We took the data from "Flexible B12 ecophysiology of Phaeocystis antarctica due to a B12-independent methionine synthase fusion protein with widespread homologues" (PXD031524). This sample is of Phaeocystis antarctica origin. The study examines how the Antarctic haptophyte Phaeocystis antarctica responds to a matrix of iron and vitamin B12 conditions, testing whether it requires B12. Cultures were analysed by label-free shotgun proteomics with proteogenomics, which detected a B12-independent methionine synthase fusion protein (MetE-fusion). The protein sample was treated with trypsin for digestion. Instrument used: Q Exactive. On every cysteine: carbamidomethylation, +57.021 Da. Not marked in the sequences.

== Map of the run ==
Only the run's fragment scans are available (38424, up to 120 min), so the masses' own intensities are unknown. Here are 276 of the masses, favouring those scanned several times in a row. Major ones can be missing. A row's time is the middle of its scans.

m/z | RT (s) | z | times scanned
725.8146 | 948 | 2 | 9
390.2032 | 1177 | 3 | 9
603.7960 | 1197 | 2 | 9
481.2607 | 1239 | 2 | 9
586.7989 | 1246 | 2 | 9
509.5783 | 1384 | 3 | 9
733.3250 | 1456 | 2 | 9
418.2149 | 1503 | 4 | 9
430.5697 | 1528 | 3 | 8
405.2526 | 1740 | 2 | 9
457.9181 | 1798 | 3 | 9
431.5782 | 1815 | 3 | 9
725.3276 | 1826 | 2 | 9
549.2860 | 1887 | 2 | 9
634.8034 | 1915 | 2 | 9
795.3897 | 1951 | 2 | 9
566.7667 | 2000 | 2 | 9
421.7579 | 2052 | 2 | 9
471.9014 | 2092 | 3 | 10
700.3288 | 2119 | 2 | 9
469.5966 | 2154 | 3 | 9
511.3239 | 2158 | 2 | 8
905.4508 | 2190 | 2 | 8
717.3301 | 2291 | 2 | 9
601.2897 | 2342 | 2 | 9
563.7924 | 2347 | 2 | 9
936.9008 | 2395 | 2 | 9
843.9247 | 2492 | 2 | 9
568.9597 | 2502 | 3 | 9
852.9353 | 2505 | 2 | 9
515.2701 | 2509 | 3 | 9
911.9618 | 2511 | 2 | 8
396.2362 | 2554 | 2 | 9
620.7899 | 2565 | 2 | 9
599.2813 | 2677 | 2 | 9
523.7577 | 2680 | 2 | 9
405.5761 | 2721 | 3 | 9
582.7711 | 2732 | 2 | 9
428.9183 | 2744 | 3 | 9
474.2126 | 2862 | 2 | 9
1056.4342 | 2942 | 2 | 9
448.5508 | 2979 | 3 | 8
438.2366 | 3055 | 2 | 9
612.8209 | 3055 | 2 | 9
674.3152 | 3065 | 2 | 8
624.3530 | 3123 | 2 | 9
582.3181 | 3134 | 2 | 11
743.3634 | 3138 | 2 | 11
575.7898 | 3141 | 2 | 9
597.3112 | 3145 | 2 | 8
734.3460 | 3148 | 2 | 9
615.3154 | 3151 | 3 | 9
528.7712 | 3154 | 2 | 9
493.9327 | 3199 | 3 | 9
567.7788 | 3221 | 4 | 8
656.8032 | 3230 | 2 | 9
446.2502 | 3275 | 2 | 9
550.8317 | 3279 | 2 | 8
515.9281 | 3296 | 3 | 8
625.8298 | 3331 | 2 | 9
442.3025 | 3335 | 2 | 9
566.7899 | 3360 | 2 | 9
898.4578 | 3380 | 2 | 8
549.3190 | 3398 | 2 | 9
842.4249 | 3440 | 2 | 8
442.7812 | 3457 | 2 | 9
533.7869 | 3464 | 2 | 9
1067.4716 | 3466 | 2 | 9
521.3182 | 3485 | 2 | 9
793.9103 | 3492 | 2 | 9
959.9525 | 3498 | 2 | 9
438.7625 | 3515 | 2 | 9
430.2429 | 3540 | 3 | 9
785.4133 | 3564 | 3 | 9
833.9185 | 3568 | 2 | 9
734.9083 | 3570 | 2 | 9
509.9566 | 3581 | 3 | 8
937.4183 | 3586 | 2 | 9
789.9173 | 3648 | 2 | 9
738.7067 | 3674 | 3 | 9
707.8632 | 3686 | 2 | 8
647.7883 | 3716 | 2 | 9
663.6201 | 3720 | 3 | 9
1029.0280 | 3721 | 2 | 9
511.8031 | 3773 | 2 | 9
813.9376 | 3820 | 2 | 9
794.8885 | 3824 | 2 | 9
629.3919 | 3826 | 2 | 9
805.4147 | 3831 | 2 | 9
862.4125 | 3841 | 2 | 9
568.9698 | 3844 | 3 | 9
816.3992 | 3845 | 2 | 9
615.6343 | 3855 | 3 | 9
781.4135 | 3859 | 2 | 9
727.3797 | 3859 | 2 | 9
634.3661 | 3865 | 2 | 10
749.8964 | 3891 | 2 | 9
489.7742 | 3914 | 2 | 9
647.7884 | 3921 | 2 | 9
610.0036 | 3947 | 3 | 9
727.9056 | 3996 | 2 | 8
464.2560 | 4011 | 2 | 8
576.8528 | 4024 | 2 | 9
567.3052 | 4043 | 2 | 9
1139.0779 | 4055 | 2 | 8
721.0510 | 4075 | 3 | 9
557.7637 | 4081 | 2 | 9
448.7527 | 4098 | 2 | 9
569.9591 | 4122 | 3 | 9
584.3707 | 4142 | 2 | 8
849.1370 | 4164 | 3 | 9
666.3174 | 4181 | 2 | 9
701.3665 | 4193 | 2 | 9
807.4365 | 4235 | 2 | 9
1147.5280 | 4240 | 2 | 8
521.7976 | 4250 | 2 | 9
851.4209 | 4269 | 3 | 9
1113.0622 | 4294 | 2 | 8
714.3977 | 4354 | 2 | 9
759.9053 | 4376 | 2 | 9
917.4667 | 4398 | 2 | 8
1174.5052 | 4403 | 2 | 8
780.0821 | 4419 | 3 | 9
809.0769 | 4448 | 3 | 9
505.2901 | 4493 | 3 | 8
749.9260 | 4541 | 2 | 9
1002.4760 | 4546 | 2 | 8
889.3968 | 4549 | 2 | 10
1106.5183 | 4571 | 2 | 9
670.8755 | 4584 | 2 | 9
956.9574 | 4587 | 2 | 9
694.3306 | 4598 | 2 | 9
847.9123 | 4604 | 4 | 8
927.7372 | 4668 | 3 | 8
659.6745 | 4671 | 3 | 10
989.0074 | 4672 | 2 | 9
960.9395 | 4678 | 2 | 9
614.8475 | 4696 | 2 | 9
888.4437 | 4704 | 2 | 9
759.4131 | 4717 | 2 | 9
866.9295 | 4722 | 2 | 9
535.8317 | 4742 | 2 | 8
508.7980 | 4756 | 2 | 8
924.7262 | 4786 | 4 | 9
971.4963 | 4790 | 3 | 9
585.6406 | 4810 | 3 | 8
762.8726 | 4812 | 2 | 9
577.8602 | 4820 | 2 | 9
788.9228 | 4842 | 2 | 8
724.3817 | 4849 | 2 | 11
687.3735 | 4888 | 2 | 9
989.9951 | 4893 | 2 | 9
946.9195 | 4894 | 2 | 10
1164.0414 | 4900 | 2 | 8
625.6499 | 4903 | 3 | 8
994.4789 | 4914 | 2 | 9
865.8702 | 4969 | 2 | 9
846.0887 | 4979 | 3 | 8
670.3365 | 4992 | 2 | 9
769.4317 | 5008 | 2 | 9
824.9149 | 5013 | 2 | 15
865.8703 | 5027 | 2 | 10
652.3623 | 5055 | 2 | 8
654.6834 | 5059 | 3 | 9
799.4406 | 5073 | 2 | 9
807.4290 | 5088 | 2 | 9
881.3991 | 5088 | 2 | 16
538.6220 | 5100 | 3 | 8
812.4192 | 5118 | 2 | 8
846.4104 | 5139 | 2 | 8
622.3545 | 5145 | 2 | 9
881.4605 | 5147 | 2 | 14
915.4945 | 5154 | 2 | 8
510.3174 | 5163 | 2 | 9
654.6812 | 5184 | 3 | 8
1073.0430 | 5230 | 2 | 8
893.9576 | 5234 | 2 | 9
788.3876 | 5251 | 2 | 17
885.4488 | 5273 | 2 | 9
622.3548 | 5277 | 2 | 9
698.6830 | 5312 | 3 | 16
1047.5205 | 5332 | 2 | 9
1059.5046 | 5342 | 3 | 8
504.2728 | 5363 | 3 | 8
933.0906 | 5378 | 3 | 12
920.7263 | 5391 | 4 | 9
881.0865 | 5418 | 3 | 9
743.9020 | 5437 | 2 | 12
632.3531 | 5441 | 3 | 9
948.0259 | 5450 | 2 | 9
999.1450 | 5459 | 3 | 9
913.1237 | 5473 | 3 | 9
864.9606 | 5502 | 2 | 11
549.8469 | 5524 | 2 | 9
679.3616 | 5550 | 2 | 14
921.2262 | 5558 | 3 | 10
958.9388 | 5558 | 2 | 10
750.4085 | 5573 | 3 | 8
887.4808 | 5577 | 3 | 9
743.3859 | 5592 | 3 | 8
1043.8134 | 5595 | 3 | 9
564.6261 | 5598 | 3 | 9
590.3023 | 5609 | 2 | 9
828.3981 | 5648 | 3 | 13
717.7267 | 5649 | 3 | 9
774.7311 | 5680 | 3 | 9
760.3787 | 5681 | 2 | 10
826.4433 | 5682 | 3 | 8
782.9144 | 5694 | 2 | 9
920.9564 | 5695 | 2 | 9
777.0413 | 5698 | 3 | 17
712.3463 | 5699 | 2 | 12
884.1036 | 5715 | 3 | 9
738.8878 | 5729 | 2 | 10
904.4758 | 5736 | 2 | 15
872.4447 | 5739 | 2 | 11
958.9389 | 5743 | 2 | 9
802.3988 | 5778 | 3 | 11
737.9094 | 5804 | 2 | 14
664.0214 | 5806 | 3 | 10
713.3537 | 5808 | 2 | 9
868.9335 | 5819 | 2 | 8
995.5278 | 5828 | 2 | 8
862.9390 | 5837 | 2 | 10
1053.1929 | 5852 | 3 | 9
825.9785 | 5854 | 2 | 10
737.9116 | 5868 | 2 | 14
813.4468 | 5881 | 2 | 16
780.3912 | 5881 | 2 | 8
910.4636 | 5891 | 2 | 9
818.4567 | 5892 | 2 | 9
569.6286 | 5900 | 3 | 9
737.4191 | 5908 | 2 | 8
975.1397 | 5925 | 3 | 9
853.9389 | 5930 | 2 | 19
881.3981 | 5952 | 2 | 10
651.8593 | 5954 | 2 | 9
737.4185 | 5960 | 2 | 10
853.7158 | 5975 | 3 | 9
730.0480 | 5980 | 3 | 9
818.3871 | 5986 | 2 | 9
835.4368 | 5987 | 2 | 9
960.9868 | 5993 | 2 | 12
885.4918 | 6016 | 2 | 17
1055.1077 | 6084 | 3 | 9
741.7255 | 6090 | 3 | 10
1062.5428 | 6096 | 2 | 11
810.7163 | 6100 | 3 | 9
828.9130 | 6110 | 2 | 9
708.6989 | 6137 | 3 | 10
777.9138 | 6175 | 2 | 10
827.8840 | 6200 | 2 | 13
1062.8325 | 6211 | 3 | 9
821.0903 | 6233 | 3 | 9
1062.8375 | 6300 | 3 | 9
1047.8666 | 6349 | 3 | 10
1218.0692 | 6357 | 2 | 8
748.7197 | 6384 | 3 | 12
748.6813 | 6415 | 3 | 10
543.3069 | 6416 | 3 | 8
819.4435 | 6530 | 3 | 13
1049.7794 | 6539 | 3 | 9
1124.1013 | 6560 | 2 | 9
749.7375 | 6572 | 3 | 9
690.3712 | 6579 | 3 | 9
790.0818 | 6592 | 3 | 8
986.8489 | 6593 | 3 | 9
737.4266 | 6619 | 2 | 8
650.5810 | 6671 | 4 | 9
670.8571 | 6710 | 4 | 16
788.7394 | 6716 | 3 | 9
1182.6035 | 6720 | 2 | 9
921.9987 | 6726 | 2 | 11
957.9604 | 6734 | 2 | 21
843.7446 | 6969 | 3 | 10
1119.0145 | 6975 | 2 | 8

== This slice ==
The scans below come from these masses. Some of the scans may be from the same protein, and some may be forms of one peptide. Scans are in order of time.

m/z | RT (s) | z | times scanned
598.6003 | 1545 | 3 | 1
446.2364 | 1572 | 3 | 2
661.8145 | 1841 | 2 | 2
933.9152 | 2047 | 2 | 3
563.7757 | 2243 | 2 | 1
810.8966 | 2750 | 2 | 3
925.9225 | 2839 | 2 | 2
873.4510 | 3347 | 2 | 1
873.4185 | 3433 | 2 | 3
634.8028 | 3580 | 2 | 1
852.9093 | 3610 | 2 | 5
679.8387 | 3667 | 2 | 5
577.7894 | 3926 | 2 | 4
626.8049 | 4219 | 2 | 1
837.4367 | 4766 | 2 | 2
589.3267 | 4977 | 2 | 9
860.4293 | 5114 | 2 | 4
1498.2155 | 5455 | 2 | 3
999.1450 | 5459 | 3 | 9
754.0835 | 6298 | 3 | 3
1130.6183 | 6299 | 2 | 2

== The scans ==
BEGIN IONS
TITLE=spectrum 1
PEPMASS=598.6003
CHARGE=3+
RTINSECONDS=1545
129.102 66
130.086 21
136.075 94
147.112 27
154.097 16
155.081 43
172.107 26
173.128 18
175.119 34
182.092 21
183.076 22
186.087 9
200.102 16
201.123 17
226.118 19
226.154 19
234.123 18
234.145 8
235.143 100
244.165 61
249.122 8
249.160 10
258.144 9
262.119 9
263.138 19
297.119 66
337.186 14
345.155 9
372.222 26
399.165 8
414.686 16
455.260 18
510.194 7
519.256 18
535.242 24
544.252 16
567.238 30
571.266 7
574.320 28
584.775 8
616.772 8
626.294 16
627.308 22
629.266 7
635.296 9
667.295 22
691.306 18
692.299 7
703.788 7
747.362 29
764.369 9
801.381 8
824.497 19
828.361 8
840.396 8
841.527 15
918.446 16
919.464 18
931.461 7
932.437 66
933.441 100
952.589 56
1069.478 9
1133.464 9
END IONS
What each peak is: y1 = 147.112, y3 = 372.222, y4 = 519.256, y6 = 691.306, y7 = 828.361, y7 2+ = 414.686, y10 = 1133.464, y10 2+ = 567.238, y11 2+ = 616.772, y12 2+ = 667.295, b2 = 200.102, y1-H2O = 129.102, y1-NH3 = 130.086, y2-NH3 = 258.144, y4-CH4SO = 455.260, y6-CH4SO = 627.308, y7-CH4SO = 764.369, y10-CH4SO 2+ = 535.242, y11-CH4SO 2+ = 584.775, y12-CH4SO 2+ = 635.296, b2-H2O = 182.092, b2-NH3 = 183.076, b3-NH3 = 297.119, b5-H2O = 544.252, b8-H2O = 801.381, b12-H2O 2+ = 629.266, a2 = 172.107
Match: QANFTVSAM(ox)HGDM(ox)PQK 98%
Protein: RNA helicase (PANT1444_LOCUS2706, A0A7S0E1Y7)

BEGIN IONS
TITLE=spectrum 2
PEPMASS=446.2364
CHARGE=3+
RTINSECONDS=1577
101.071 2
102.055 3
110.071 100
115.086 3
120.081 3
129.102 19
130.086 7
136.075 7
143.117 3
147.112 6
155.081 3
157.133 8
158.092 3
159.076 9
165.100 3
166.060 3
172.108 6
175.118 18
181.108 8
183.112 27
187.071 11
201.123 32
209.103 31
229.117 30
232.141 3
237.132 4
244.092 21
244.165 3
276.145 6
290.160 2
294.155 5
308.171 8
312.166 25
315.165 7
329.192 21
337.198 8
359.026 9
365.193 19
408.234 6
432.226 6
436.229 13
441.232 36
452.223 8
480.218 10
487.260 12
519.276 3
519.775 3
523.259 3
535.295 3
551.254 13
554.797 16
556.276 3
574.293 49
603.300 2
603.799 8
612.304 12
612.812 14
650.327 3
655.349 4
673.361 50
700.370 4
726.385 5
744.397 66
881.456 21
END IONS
What each peak is: y1 = 175.118, y2 = 232.141, y3 = 329.192, y3 2+ = 165.100, y5 = 487.260, y6 = 574.293, y7 = 673.361, y8 = 744.397, y9 = 881.456, y9 2+ = 441.232, y11 2+ = 519.276, y12 2+ = 554.797, y13 2+ = 612.304, b2 = 229.117, y1-NH3 = 158.092, y3-NH3 = 312.166, y6-H2O = 556.276, y7-H2O = 655.349, y8-H2O = 726.385, y9-H2O 2+ = 432.226, y13-H2O 2+ = 603.300, y13-NH3 2+ = 603.799, a2 = 201.123, internal PG = 155.081, internal GT = 159.076, internal HA-CO = 181.108, internal DA = 187.071, internal HA = 209.103, internal VH = 237.132, internal DAG = 244.092, internal GVH = 294.155, internal VHA = 308.171, internal AVSG = 315.165, internal AGVH = 365.193, imm(H) = 110.071, y11 2+ M+1 = 519.775, y13 2+ M+1 = 612.812
Match: LDAGVHAVSGTPGR 99%
Protein: RNA helicase (PANT1444_LOCUS2706, A0A7S0E1Y7)

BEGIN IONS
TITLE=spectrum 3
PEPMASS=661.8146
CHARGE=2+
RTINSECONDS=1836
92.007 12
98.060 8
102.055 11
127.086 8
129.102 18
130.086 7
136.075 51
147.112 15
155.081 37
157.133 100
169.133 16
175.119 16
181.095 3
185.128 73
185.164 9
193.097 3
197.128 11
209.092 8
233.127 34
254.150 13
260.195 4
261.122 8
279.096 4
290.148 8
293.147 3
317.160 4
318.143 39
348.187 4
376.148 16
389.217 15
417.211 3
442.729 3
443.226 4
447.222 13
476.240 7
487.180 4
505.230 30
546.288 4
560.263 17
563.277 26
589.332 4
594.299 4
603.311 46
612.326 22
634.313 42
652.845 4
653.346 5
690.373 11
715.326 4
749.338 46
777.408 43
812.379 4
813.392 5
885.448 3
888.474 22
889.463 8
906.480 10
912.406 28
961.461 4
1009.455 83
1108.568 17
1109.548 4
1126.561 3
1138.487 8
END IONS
What each peak is: y1 = 175.119, y4 = 476.240, y5 = 563.277, y6 = 634.313, y7 = 749.338, y8 = 912.406, y9 = 1009.455, y9 2+ = 505.230, y10 = 1138.487, b2 = 185.128, a2 = 157.133, internal PY-CO = 233.127, internal PY = 261.122, internal YD = 279.096, internal PYD = 376.148, imm(E) = 102.055, imm(Y) = 136.075
Match: ALEPYDASTAER 99%
Protein: ACT domain-containing protein (PANT1444_LOCUS19853, A0A7S0I2V6)

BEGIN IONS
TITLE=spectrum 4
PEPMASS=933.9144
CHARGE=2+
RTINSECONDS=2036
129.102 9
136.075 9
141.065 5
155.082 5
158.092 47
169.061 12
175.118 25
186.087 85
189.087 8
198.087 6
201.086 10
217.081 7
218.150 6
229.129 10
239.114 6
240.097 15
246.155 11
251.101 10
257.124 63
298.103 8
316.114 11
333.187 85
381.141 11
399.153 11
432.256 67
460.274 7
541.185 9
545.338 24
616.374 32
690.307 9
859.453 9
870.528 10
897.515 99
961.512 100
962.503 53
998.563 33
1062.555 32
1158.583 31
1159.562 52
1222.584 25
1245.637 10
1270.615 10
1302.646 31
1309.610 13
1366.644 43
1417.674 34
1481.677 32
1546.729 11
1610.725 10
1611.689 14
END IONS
What each peak is: y1 = 175.118, y2 = 246.155, y3 = 333.187, y4 = 432.256, y5 = 545.338, y6 = 616.374, y9 = 961.512, y10 = 1062.555, y11 = 1222.584, y12 = 1309.610, y13 = 1366.644, y14 = 1481.677, y15 = 1610.725, b2 = 186.087, b3 = 257.124, y9-CH4SO = 897.515, y10-CH4SO = 998.563, y11-CH4SO = 1158.583, y13-CH4SO = 1302.646, y14-CH4SO = 1417.674, b2-NH3 = 169.061, b3-H2O = 239.114, b3-NH3 = 240.097, b6-NH3 = 541.185, a2 = 158.092, a3 = 229.129, internal AE = 201.086, internal AED-H2O = 298.103, internal AED = 316.114
Match: NAAEDGSCTPTM(ox)AIVSAR 99%
Protein: ACT domain-containing protein (PANT1444_LOCUS19853, A0A7S0I2V6)

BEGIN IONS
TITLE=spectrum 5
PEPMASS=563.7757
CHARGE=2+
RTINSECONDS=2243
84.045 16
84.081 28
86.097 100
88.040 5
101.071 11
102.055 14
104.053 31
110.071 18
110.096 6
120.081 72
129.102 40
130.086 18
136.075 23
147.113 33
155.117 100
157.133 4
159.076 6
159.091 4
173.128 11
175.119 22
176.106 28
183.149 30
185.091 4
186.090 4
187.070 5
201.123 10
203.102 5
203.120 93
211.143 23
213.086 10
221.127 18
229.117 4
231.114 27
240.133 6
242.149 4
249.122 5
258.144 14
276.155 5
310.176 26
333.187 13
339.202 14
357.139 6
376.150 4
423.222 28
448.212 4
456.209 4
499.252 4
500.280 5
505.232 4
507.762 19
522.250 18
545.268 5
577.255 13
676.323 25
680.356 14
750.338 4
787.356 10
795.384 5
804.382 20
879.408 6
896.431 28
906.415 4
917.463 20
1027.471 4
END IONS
What each peak is: y1 = 147.113, y2 = 276.155, y3 = 423.222, y6 = 680.356, y7 = 795.384, y8 = 896.431, y9 = 1027.471, b2 = 231.114, y1-H2O = 129.102, y1-NH3 = 130.086, y2-H2O = 258.144, y8-NH3 = 879.408, y9-H2O 2+ = 505.232, a2 = 203.120, imm(E-H2O) = 84.045, imm(K-NH3) = 84.081, imm(D) = 88.040, imm(E) = 102.055, imm(M) = 104.053, imm(F) = 120.081
Match: VMTDGTVFEK 99%
Protein: coproporphyrinogen oxidase (PANT1444_LOCUS7953, A0A7S0EH10)
Probable second peptide in the scan: LPLQVEDASR (2+), giving y1 = 175.119, b2 = 211.143, y3 = 333.187, y4 = 448.212, y5 = 577.255, y6 = 676.323, y7 = 804.382, y8 = 917.463

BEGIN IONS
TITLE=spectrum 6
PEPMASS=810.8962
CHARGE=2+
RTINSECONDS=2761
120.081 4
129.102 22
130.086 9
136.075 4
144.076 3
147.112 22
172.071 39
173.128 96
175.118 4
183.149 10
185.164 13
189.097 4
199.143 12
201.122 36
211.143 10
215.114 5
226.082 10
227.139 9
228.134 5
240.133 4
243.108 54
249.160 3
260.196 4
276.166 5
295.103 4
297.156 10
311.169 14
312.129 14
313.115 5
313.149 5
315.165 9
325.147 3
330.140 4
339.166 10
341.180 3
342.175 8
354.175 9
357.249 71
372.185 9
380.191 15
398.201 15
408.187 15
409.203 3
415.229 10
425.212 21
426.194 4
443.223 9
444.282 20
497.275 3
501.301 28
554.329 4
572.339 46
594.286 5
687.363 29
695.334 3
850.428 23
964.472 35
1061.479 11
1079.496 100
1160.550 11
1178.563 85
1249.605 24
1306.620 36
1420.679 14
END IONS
What each peak is: y1 = 147.112, y2 = 260.196, y3 = 357.249, y4 = 444.282, y5 = 501.301, y6 = 572.339, y7 = 687.363, y8 = 850.428, y9 = 964.472, y10 = 1079.496, y11 = 1178.563, y12 = 1249.605, y13 = 1306.620, y14 = 1420.679, b2 = 201.122, b3 = 315.165, b4 = 372.185, b5 = 443.223, y1-H2O = 129.102, y1-NH3 = 130.086, y6-H2O = 554.329, y10-H2O = 1061.479, y11-H2O = 1160.550, b3-H2O = 297.156, b4-H2O = 354.175, b5-H2O = 425.212, b5-NH3 = 426.194, a2 = 173.128, a5 = 415.229, internal NG-CO = 144.076, internal NG = 172.071, internal PI-CO = 183.149, internal PI = 211.143, internal LN = 228.134, internal NGA = 243.108, internal AGSP = 313.149, internal NGAV = 342.175, imm(Y) = 136.075
Match: SLNGAVDNYDAGSPIK 99%
Protein: ACT domain-containing protein (PANT1444_LOCUS19853, A0A7S0I2V6)

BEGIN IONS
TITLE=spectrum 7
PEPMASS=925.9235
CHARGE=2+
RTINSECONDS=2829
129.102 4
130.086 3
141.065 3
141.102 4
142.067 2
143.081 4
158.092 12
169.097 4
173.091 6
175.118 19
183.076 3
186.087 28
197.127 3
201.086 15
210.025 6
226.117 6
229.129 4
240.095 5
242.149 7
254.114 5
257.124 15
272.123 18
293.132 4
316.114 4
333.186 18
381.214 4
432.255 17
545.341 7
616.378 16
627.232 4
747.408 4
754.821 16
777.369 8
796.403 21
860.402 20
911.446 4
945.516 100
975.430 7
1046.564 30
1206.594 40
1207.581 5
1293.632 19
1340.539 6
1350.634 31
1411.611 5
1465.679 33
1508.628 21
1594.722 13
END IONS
Compared with scan 4, this peptide measures about 15.98 Da lighter. Shared peaks include scan 4's b2, b3, y1, y3, y4, y5 and y6. Moved by the same mass: scan 4's y9 to 945.516, y10 to 1046.564, y11 to 1206.594, y12 to 1293.632, y13 to 1350.634.
What each peak is: y1 = 175.118, y3 = 333.186, y4 = 432.255, y5 = 545.341, y6 = 616.378, y7 = 747.408, y9 = 945.516, y10 = 1046.564, y11 = 1206.594, y12 = 1293.632, y13 = 1350.634, y14 = 1465.679, y15 = 1594.722, b2 = 186.087, b3 = 257.124, y17-NH3 2+ = 860.402, b3-NH3 = 240.095, b7-H2O = 627.232, a2 = 158.092, a3 = 229.129, internal AA = 143.081, internal AE-CO = 173.091, internal AE-H2O = 183.076, internal AE = 201.086, internal AAE-H2O = 254.114, internal AAE = 272.123, internal AED = 316.114
Match: NAAEDGSCTPTMAIVSAR 99%
Protein: ACT domain-containing protein (PANT1444_LOCUS19853, A0A7S0I2V6)

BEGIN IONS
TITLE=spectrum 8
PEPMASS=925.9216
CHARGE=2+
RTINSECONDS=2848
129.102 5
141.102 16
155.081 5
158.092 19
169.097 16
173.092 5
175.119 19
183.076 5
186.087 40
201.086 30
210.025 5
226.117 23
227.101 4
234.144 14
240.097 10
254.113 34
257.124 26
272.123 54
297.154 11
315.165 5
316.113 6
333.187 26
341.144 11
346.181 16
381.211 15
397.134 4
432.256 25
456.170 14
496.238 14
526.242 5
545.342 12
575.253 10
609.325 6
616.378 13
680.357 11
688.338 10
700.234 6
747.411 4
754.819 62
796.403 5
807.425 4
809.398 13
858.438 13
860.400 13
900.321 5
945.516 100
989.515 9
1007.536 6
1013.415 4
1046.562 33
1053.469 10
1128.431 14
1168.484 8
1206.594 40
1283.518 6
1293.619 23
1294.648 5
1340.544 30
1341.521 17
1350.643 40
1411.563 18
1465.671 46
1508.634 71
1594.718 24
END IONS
The same precursor as scan 7 and at about the same time. The peaks in common include that scan's y7, y9, y10, y11, y12, y13, y14 and y15.
What each peak is: y1 = 175.119, y3 = 333.187, y4 = 432.256, y5 = 545.342, y6 = 616.378, y7 = 747.411, y9 = 945.516, y10 = 1046.562, y11 = 1206.594, y12 = 1293.619, y13 = 1350.643, y14 = 1465.671, y15 = 1594.718, b2 = 186.087, b3 = 257.124, b3-NH3 = 240.097, a2 = 158.092, internal AE-CO = 173.092, internal AE-H2O = 183.076, internal AE = 201.086, internal AAE-H2O = 254.113, internal AAE = 272.123, internal AED = 316.113
Match: NAAEDGSCTPTMAIVSAR 99%
Protein: ACT domain-containing protein (PANT1444_LOCUS19853, A0A7S0I2V6)

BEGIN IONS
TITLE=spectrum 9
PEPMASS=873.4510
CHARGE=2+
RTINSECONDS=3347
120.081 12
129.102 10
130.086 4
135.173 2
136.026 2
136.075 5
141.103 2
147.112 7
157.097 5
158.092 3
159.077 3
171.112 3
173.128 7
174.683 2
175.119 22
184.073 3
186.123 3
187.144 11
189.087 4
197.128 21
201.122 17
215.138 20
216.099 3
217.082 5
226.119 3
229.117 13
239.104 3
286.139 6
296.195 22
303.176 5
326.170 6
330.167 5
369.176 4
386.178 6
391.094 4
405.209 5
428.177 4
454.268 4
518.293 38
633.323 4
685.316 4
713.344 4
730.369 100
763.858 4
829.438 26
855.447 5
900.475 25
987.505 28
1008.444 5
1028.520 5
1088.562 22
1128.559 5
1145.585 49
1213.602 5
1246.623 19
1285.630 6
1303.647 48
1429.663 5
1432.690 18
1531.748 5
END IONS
What each peak is: y1 = 175.119, y3 = 405.209, y4 = 518.293, y5 = 633.323, y6 = 730.369, y7 = 829.438, y8 = 900.475, y9 = 987.505, y10 = 1088.562, y11 = 1145.585, y12 = 1246.623, y13 = 1303.647, y14 = 1432.690, y15 = 1531.748, b2 = 215.138, y1-NH3 = 158.092, y6-NH3 = 713.344, y11-NH3 = 1128.559, y13-H2O = 1285.630, b2-H2O = 197.128, b3-H2O = 296.195, a2 = 187.144, internal GT = 159.077, internal AV = 171.112, internal TV-CO = 173.128, internal TS = 189.087, internal TV = 201.122, internal GTG = 216.099, internal VE = 229.117, internal VEG = 286.139, internal PDL = 326.170, internal TVE = 330.167
Match: LTVEGTGTSAVPDLTER 99%
Protein: ACT domain-containing protein (PANT1444_LOCUS19853, A0A7S0I2V6)

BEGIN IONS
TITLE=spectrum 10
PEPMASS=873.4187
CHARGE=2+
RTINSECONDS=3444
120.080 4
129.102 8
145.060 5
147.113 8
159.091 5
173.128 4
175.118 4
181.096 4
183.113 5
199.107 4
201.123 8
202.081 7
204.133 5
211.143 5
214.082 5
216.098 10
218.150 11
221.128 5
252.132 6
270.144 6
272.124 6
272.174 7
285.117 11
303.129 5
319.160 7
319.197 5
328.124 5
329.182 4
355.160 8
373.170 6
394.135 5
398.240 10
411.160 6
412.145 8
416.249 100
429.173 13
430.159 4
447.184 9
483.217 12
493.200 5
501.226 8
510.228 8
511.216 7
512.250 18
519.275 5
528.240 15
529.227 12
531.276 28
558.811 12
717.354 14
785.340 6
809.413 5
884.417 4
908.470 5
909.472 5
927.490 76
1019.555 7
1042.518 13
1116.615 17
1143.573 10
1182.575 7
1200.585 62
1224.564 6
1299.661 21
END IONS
What each peak is: y1 = 147.113, y2 = 218.150, y3 = 319.197, y4 = 416.249, y5 = 531.276, y6 = 717.354, y8 = 927.490, y9 = 1042.518, y10 = 1143.573, y11 = 1200.585, y12 = 1299.661, b2 = 145.060, b5 = 447.184, y1-H2O = 129.102, y2-NH3 = 201.123, y4-H2O = 398.240, y11-H2O = 1182.575, b3-H2O = 214.082, b4-H2O = 328.124, b5-H2O = 429.173, b5-NH3 = 430.159, b6-H2O = 528.240, b6-NH3 = 529.227, internal PT-H2O = 181.096, internal PT = 199.107, internal SN = 202.081, internal PL = 211.143, internal NT = 216.098, internal PTA-H2O = 252.132, internal PTA = 270.144, internal SNT-H2O = 285.117, internal SNT = 303.129, internal VGTD = 373.170, internal DPLW = 512.250, imm(W) = 159.091
Match: GSSNTVGTDPLWDPTAK 99%
Protein: ACT domain-containing protein (PANT1444_LOCUS19853, A0A7S0I2V6)

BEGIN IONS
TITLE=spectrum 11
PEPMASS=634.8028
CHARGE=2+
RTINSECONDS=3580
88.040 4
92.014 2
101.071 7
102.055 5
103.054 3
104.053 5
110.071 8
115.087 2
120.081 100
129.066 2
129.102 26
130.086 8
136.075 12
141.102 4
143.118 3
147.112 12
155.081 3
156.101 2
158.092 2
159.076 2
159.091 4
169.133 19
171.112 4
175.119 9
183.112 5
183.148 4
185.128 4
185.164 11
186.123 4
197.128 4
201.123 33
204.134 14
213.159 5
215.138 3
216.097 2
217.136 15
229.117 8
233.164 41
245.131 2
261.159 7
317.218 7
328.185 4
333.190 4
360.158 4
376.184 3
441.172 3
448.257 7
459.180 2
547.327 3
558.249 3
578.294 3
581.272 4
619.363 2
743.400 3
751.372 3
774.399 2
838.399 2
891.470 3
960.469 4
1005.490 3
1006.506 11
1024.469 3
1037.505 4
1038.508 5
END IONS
What each peak is: y1 = 147.112, y2 = 333.190, y4 = 581.272, y6 = 751.372, y7 = 838.399, y9 = 1024.469, b2 = 245.131, b3 = 360.158, y1-H2O = 129.102, y1-NH3 = 130.086, y9-CH4SO = 960.469, a2 = 217.136, imm(D) = 88.040, imm(M) = 104.053, imm(W) = 159.091
Match: LMDASGITM(ox)WK 90%
Protein: ACT domain-containing protein (PANT1444_LOCUS19853, A0A7S0I2V6)

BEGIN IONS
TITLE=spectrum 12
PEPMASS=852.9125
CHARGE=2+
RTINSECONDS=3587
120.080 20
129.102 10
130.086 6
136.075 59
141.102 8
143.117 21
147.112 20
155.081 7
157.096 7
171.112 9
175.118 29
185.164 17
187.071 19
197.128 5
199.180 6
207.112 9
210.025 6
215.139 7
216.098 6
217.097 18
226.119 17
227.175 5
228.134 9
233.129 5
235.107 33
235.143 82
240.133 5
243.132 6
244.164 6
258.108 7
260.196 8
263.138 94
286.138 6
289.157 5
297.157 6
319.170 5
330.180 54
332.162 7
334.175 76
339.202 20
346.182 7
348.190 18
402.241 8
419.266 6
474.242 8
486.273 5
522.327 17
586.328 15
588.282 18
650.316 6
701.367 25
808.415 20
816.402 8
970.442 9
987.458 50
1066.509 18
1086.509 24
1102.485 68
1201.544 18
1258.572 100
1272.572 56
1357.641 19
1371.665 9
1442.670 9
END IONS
What each peak is: y1 = 175.118, y2 = 289.157, y3 = 346.182, y4 = 474.242, y5 = 588.282, y6 = 701.367, y9 = 987.458, y10 = 1102.485, y11 = 1201.544, y12 = 1258.572, y13 = 1357.641, b2 = 235.107, b3 = 348.190, b2-H2O = 217.097, b3-H2O = 330.180, b5-H2O = 486.273, a2 = 207.112, internal VG-CO = 129.102, internal VG = 157.096, internal IN = 228.134, imm(F) = 120.080
Match: FSLVGVDGNDINQGNR 99%
Protein: Calponin-homology (CH) domain-containing protein (PANT1444_LOCUS3014, A0A7S0E3N6)

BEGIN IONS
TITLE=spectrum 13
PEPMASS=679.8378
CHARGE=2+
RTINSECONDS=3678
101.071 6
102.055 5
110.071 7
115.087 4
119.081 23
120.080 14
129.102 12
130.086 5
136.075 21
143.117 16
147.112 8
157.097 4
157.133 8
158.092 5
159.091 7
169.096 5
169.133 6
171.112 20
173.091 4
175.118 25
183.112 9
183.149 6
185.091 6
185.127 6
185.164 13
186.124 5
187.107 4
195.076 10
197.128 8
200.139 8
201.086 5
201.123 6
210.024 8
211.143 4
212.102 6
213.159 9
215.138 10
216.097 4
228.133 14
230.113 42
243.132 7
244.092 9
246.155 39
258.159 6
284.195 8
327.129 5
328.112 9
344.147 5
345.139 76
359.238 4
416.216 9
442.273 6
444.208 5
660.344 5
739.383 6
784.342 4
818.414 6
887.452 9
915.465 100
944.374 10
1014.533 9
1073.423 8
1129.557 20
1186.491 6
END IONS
What each peak is: y1 = 175.118, y2 = 246.155, y5 = 660.344, y7 = 818.414, y8 = 915.465, y9 = 1014.533, y10 = 1129.557, b2 = 230.113, b3 = 345.139, b4 = 444.208, y1-NH3 = 158.092, b2-H2O = 212.102, b3-H2O = 327.129, b3-NH3 = 328.112, a4 = 416.216, internal PS-CO = 157.097, internal VP-CO = 169.133, internal PS = 185.091, internal VP = 197.128, internal QD-CO = 216.097, internal QD = 244.092, imm(Q) = 101.071, imm(W) = 159.091
Match: TQDVPSAWLDAR 99%
Protein: ACT domain-containing protein (PANT1444_LOCUS19853, A0A7S0I2V6)

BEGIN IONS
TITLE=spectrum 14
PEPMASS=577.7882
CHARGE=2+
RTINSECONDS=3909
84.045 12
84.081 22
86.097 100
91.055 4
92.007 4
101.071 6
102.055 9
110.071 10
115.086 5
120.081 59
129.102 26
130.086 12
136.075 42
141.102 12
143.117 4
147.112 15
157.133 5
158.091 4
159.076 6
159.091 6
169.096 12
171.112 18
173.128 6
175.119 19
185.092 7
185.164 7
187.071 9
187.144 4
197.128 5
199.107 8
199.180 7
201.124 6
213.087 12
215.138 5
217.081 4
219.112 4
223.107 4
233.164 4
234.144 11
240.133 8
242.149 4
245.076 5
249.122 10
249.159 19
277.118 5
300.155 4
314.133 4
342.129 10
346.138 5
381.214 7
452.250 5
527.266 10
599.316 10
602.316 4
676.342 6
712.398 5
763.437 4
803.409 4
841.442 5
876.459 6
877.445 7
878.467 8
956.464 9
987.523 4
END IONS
What each peak is: y1 = 147.112, y2 = 234.144, y3 = 381.214, y4 = 452.250, y5 = 599.316, y6 = 712.398, y7 = 841.442, y8 = 956.464, y9 2+ = 527.266, b2 = 199.107, b3 = 314.133, y1-H2O = 129.102, y1-NH3 = 130.086, a2 = 171.112, internal PD-CO = 185.092, internal PD = 213.087, internal DE-CO = 217.081, internal FA = 219.112, internal DE = 245.076, internal PDE = 342.129, imm(E-H2O) = 84.045, imm(K-NH3) = 84.081, imm(L/I) = 86.097, imm(E) = 102.055, imm(F) = 120.081
Match: TPDEIFAFSK 99%
Protein: coproporphyrinogen oxidase (PANT1444_LOCUS7953, A0A7S0EH10)

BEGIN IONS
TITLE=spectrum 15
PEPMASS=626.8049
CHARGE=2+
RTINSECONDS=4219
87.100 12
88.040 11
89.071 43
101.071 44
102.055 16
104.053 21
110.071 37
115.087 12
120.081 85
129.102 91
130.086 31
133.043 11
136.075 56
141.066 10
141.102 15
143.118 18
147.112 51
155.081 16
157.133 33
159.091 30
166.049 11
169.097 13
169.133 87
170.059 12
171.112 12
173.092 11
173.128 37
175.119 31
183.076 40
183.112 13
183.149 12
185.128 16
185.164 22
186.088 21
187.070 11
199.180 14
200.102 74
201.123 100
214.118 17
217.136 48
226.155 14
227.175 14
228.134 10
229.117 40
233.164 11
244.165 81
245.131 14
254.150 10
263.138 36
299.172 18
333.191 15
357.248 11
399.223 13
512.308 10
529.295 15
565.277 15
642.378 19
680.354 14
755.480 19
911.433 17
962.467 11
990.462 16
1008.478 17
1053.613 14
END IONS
Against scan 11, this peptide measures about 16.00 Da lighter. Shared peaks include scan 11's b2, y1 and y2. Shifted by that mass: that scan's y4 to 565.277, y9 to 1008.478.
What each peak is: y1 = 147.112, y2 = 333.191, y4 = 565.277, y9 = 1008.478, b2 = 245.131, y1-H2O = 129.102, y1-NH3 = 130.086, y9-H2O = 990.462, a2 = 217.136, imm(D) = 88.040, imm(M) = 104.053, imm(W) = 159.091
Match: LMDASGITMWK 90%
Protein: ACT domain-containing protein (PANT1444_LOCUS19853, A0A7S0I2V6)

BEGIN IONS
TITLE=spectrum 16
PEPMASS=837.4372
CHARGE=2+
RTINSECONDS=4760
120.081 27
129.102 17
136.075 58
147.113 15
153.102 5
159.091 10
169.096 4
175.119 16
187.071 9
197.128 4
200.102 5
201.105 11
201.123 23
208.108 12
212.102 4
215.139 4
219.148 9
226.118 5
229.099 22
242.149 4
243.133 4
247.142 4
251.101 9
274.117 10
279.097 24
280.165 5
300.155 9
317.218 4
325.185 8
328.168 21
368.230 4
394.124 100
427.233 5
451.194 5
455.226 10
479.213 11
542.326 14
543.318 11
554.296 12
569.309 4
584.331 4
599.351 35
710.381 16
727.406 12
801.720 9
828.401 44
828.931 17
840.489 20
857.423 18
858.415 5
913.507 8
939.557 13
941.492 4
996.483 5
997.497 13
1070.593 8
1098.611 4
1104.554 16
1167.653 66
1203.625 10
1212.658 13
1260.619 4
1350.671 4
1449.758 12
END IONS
What each peak is: y1 = 147.113, y3 = 317.218, y6 = 542.326, y7 = 599.351, y8 = 727.406, y9 = 840.489, y10 = 939.557, y11 = 1070.593, y12 = 1167.653, y12 2+ = 584.331, b2 = 279.097, b3 = 394.124, y1-H2O = 129.102, y8-NH3 = 710.381, a2 = 251.101, internal PM-CO = 201.105, internal GPG = 212.102, internal PM = 229.099, internal LQ = 242.149, internal PMV = 328.168, internal PMVLQ = 569.309, imm(Y) = 136.075
Match: YDDIPMVLQGPGAGLK 90%
Protein: ACT domain-containing protein (PANT1444_LOCUS19853, A0A7S0I2V6)
Probable second peptide in the scan: QPVFVYIPPCGELR (2+), giving y1 = 175.119, b2 = 226.118, b3 = 325.185, y7 = 828.401, y9 = 1104.554, y12 = 1449.758

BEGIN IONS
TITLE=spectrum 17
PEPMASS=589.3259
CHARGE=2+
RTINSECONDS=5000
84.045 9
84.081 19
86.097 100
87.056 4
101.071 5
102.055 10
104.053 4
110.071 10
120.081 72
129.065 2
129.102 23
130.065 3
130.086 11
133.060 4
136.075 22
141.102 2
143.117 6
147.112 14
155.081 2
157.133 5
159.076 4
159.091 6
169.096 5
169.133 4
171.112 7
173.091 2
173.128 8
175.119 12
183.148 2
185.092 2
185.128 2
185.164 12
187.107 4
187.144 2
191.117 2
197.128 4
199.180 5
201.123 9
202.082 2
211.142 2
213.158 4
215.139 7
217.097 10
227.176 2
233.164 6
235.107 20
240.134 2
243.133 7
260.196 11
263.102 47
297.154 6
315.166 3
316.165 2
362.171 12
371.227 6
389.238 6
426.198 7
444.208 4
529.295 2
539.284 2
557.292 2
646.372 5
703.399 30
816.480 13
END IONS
What each peak is: y1 = 147.112, y2 = 260.196, y3 = 389.238, y6 = 646.372, y7 = 703.399, y8 = 816.480, b2 = 263.102, b3 = 362.171, y1-H2O = 129.102, y1-NH3 = 130.086, y3-H2O = 371.227, a2 = 235.107, internal LG-CO = 143.117, internal LG = 171.112, internal SI-CO = 173.128, internal VL-CO = 185.164, internal SI = 201.123, internal GGS = 202.082, internal VL = 213.158, internal IE-CO = 215.139, internal IE = 243.133, internal LGGS = 315.166, imm(E-H2O) = 84.045, imm(K-NH3) = 84.081, imm(L/I) = 86.097, imm(E) = 102.055, imm(F) = 120.081
Match: FDVLGGSIELK 99%
Protein: Uncharacterized protein (PANT1444_LOCUS10839, A0A7S0EMT2)

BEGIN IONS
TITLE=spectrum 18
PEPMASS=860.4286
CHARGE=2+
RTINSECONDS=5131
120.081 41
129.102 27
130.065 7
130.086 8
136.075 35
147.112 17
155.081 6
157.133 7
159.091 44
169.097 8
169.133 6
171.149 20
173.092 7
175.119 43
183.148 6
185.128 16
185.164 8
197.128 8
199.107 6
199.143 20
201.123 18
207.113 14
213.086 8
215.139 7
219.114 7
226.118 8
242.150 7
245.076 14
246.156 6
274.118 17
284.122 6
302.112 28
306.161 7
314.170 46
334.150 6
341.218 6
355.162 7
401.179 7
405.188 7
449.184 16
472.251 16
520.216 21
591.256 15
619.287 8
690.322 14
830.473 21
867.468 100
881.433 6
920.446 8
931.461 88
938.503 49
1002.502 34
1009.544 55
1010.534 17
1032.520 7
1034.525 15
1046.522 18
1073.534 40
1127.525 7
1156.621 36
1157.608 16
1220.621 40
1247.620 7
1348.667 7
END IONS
What each peak is: y1 = 175.119, y8 = 931.461, y9 = 1002.502, y10 = 1073.534, b2 = 199.143, b3 = 314.170, y8-CH4SO = 867.468, y9-CH4SO = 938.503, y10-CH4SO = 1009.544, a2 = 171.149, internal PEQ = 355.162, internal VDW = 401.179, internal DWF = 449.184, internal DWFA = 520.216, imm(F) = 120.081, imm(W) = 159.091
Match: VVDWFAAPEQAALM(ox)R 99%
Protein: ACT domain-containing protein (PANT1444_LOCUS19853, A0A7S0I2V6)

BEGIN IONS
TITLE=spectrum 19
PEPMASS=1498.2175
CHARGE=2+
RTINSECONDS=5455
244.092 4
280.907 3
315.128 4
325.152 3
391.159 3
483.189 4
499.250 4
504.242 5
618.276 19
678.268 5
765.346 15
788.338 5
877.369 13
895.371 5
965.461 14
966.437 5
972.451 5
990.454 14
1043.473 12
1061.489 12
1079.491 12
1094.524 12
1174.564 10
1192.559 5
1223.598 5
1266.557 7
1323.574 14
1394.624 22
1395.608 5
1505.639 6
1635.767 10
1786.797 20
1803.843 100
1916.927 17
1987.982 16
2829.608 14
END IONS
What each peak is: y4 = 504.242, y5 = 618.276, y6 = 765.346, y8 = 965.461, y9 = 1094.524, y11 = 1266.557, y12 = 1323.574, y13 = 1394.624, y15 = 1635.767, y17 = 1803.843, y18 = 1916.927, y19 = 1987.982, b9 = 895.371, b11 = 1079.491, y14-NH3 = 1505.639, y17-NH3 = 1786.797, b7-H2O = 678.268, b9-H2O = 877.369, b10-H2O = 990.454, b11-H2O = 1061.489, b12-H2O = 1174.564, internal DQ = 244.092, internal DQA = 315.128, internal FNE = 391.159
Match: GTTTGYDQAIALPALQAGGDESLFNENNK 90%
Protein: Uncharacterized protein (PANT1444_LOCUS10839, A0A7S0EMT2)

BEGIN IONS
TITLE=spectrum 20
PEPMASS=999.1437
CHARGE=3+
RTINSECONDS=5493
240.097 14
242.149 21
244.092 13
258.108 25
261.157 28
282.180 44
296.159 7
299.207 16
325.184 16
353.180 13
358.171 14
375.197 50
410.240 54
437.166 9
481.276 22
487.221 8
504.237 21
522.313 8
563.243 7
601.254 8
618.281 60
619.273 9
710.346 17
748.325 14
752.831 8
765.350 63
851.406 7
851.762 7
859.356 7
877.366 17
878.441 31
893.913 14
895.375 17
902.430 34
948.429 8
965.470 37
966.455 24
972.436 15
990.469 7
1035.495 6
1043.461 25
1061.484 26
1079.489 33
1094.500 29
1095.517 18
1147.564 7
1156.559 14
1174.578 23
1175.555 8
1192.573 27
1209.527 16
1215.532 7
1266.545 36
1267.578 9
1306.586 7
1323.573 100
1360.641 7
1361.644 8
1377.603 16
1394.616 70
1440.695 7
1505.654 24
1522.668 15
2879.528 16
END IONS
The same neutral mass as scan 19, in a different charge state. Shared peaks include that scan's y4, y5, y6, y8, y9, y11, y12 and y13.
What each peak is: y2 = 261.157, y3 = 375.197, y4 = 504.237, y5 = 618.281, y6 = 765.350, y7 = 878.441, y8 = 965.470, y9 = 1094.500, y10 = 1209.527, y11 = 1266.545, y12 = 1323.573, y13 = 1394.616, y14 = 1522.668, y17 2+ = 902.430, b9 = 895.375, b11 = 1079.489, b12 = 1192.573, b14 = 1360.641, y3-NH3 = 358.171, y4-NH3 = 487.221, y5-NH3 = 601.254, y6-NH3 = 748.325, y8-NH3 = 948.429, y13-NH3 = 1377.603, y14-NH3 = 1505.654, y14-H2O 2+ = 752.831, y17-NH3 2+ = 893.913, b6-H2O = 563.243, b9-H2O = 877.366, b10-H2O = 990.469, b11-H2O = 1061.484, b12-H2O = 1174.578, b12-NH3 = 1175.555, internal LQ = 242.149, internal DQ = 244.092, internal ALP = 282.180, internal PALQ = 410.240, internal TGYD = 437.166, internal PALQA = 481.276, b14 M+1 = 1361.644
Match: GTTTGYDQAIALPALQAGGDESLFNENNK 99%
Protein: Uncharacterized protein (PANT1444_LOCUS10839, A0A7S0EMT2)

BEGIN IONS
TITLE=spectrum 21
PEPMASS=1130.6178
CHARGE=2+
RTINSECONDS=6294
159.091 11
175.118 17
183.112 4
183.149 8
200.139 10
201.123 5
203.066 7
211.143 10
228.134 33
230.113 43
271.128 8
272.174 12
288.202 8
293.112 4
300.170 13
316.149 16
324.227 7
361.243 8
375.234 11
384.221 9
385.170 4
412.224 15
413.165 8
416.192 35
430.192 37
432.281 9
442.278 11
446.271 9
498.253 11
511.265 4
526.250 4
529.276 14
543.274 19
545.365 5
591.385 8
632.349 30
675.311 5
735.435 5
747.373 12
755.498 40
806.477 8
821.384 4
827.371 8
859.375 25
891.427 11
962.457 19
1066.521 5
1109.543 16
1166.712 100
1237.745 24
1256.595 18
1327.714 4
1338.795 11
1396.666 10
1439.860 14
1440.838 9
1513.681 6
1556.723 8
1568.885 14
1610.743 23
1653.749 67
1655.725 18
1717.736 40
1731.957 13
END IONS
What each peak is: y3 = 361.243, y4 = 432.281, y5 = 545.365, y7 = 755.498, y12 = 1166.712, y13 = 1237.745, y14 = 1338.795, y16 = 1568.885, y17 = 1731.957, b2 = 230.113, b3 = 416.192, b4 = 529.276, b6 = 821.384, b4-H2O = 511.265, b5-NH3 = 675.311, internal LPL = 324.227, imm(W) = 159.091
Match: TQWLYETTAPGSGLPLLATLK 99%
Protein: ACT domain-containing protein (PANT1444_LOCUS19853, A0A7S0I2V6)

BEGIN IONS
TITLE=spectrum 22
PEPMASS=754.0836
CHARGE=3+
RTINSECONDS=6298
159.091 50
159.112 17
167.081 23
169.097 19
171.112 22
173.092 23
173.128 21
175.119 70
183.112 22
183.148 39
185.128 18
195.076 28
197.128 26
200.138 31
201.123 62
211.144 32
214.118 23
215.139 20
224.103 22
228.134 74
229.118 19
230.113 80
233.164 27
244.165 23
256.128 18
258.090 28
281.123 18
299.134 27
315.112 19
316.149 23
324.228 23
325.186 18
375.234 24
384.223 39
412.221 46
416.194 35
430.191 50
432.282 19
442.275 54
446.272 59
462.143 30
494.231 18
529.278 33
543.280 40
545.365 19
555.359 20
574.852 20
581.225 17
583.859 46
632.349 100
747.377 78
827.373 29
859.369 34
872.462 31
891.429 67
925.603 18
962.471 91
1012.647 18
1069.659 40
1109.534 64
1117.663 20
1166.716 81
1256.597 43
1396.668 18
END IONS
The same neutral mass as scan 21, in a different charge state and at about the same time. Recurring here: scan 21's b2, b3, b4, y4, y5 and y12.
What each peak is: y4 = 432.282, y5 = 545.365, y9 = 925.603, y10 = 1012.647, y11 = 1069.659, y12 = 1166.716, y12 2+ = 583.859, b2 = 230.113, b3 = 416.194, b4 = 529.278, y12-H2O 2+ = 574.852, internal PGSG = 299.134, internal LPL = 324.228, internal PGSGL = 412.221, imm(W) = 159.091
Match: TQWLYETTAPGSGLPLLATLK 90%
Protein: ACT domain-containing protein (PANT1444_LOCUS19853, A0A7S0I2V6)

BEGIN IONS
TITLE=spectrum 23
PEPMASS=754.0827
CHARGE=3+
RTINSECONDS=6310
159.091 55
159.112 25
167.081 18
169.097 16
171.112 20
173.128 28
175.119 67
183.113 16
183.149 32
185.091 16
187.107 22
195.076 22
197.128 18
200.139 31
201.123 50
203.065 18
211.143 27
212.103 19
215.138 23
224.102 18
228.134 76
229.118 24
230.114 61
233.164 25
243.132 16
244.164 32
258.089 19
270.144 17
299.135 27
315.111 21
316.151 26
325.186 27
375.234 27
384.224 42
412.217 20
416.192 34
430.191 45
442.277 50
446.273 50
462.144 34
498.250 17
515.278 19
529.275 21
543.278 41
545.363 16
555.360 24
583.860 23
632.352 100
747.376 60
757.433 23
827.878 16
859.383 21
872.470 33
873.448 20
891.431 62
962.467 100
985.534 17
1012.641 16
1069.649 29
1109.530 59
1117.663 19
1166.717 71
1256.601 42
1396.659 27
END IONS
The same precursor as scan 22 and at about the same time. Shared peaks include scan 22's b2, b3, b4, y5, y10, y11, y12 and y12 2+.
What each peak is: y5 = 545.363, y10 = 1012.641, y11 = 1069.649, y12 = 1166.717, y12 2+ = 583.860, b2 = 230.114, b3 = 416.192, b4 = 529.275, b2-H2O = 212.103, imm(W) = 159.091
Match: TQWLYETTAPGSGLPLLATLK 90%
Protein: ACT domain-containing protein (PANT1444_LOCUS19853, A0A7S0I2V6)

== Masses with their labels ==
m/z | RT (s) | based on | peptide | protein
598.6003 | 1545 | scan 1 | QANFTVSAM(ox)HGDM(ox)PQK | RNA helicase (A0A7S0E1Y7)
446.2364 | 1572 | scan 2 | LDAGVHAVSGTPGR | RNA helicase (A0A7S0E1Y7)
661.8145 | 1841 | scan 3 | ALEPYDASTAER | ACT domain-containing protein (A0A7S0I2V6)
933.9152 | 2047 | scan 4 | NAAEDGSCTPTM(ox)AIVSAR | ACT domain-containing protein (A0A7S0I2V6)
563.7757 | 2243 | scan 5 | VMTDGTVFEK | coproporphyrinogen oxidase (A0A7S0EH10)
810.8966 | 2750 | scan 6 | SLNGAVDNYDAGSPIK | ACT domain-containing protein (A0A7S0I2V6)
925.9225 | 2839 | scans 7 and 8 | NAAEDGSCTPTMAIVSAR | ACT domain-containing protein (A0A7S0I2V6)
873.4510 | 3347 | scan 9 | LTVEGTGTSAVPDLTER | ACT domain-containing protein (A0A7S0I2V6)
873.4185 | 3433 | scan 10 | GSSNTVGTDPLWDPTAK | ACT domain-containing protein (A0A7S0I2V6)
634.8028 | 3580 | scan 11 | LMDASGITM(ox)WK | ACT domain-containing protein (A0A7S0I2V6)
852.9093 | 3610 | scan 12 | FSLVGVDGNDINQGNR | Calponin-homology (CH) domain-containing protein (A0A7S0E3N6)
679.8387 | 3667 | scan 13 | TQDVPSAWLDAR | ACT domain-containing protein (A0A7S0I2V6)
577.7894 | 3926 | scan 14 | TPDEIFAFSK | coproporphyrinogen oxidase (A0A7S0EH10)
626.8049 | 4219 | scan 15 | LMDASGITMWK | ACT domain-containing protein (A0A7S0I2V6)
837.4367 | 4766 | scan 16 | YDDIPMVLQGPGAGLK | ACT domain-containing protein (A0A7S0I2V6)
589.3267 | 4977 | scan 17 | FDVLGGSIELK | Uncharacterized protein (A0A7S0EMT2)
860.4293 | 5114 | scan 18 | VVDWFAAPEQAALM(ox)R | ACT domain-containing protein (A0A7S0I2V6)
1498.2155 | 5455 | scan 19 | GTTTGYDQAIALPALQAGGDESLFNENNK | Uncharacterized protein (A0A7S0EMT2)
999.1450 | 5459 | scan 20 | GTTTGYDQAIALPALQAGGDESLFNENNK | Uncharacterized protein (A0A7S0EMT2)
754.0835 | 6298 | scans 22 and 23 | TQWLYETTAPGSGLPLLATLK | ACT domain-containing protein (A0A7S0I2V6)
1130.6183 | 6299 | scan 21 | TQWLYETTAPGSGLPLLATLK | ACT domain-containing protein (A0A7S0I2V6)

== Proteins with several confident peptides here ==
- Scans 1 and 2: 2 peptides of RNA helicase (PANT1444_LOCUS2706, A0A7S0E1Y7). These scans cover residues 140-153 and 286-301 of its 398 residues.
- Scans 3, 4, 6, 7, 8, 9, 10, 11, 13, 15, 16, 18, 21, 22 and 23: 10 peptides of ACT domain-containing protein (PANT1444_LOCUS19853, A0A7S0I2V6). These scans cover residues 52-69, 167-178, 195-211, 213-227, 270-280, 360-375, 386-402, 679-699, 806-817 and 872-887 of its 914 residues.
- Scans 5 and 14: 2 peptides of coproporphyrinogen oxidase (PANT1444_LOCUS7953, A0A7S0EH10). These scans cover residues 140-149 and 292-301 of its 398 residues.
- Scans 17, 19 and 20: 2 peptides of Uncharacterized protein (PANT1444_LOCUS10839, A0A7S0EMT2). These scans cover residues 240-268 and 270-280 of its 324 residues.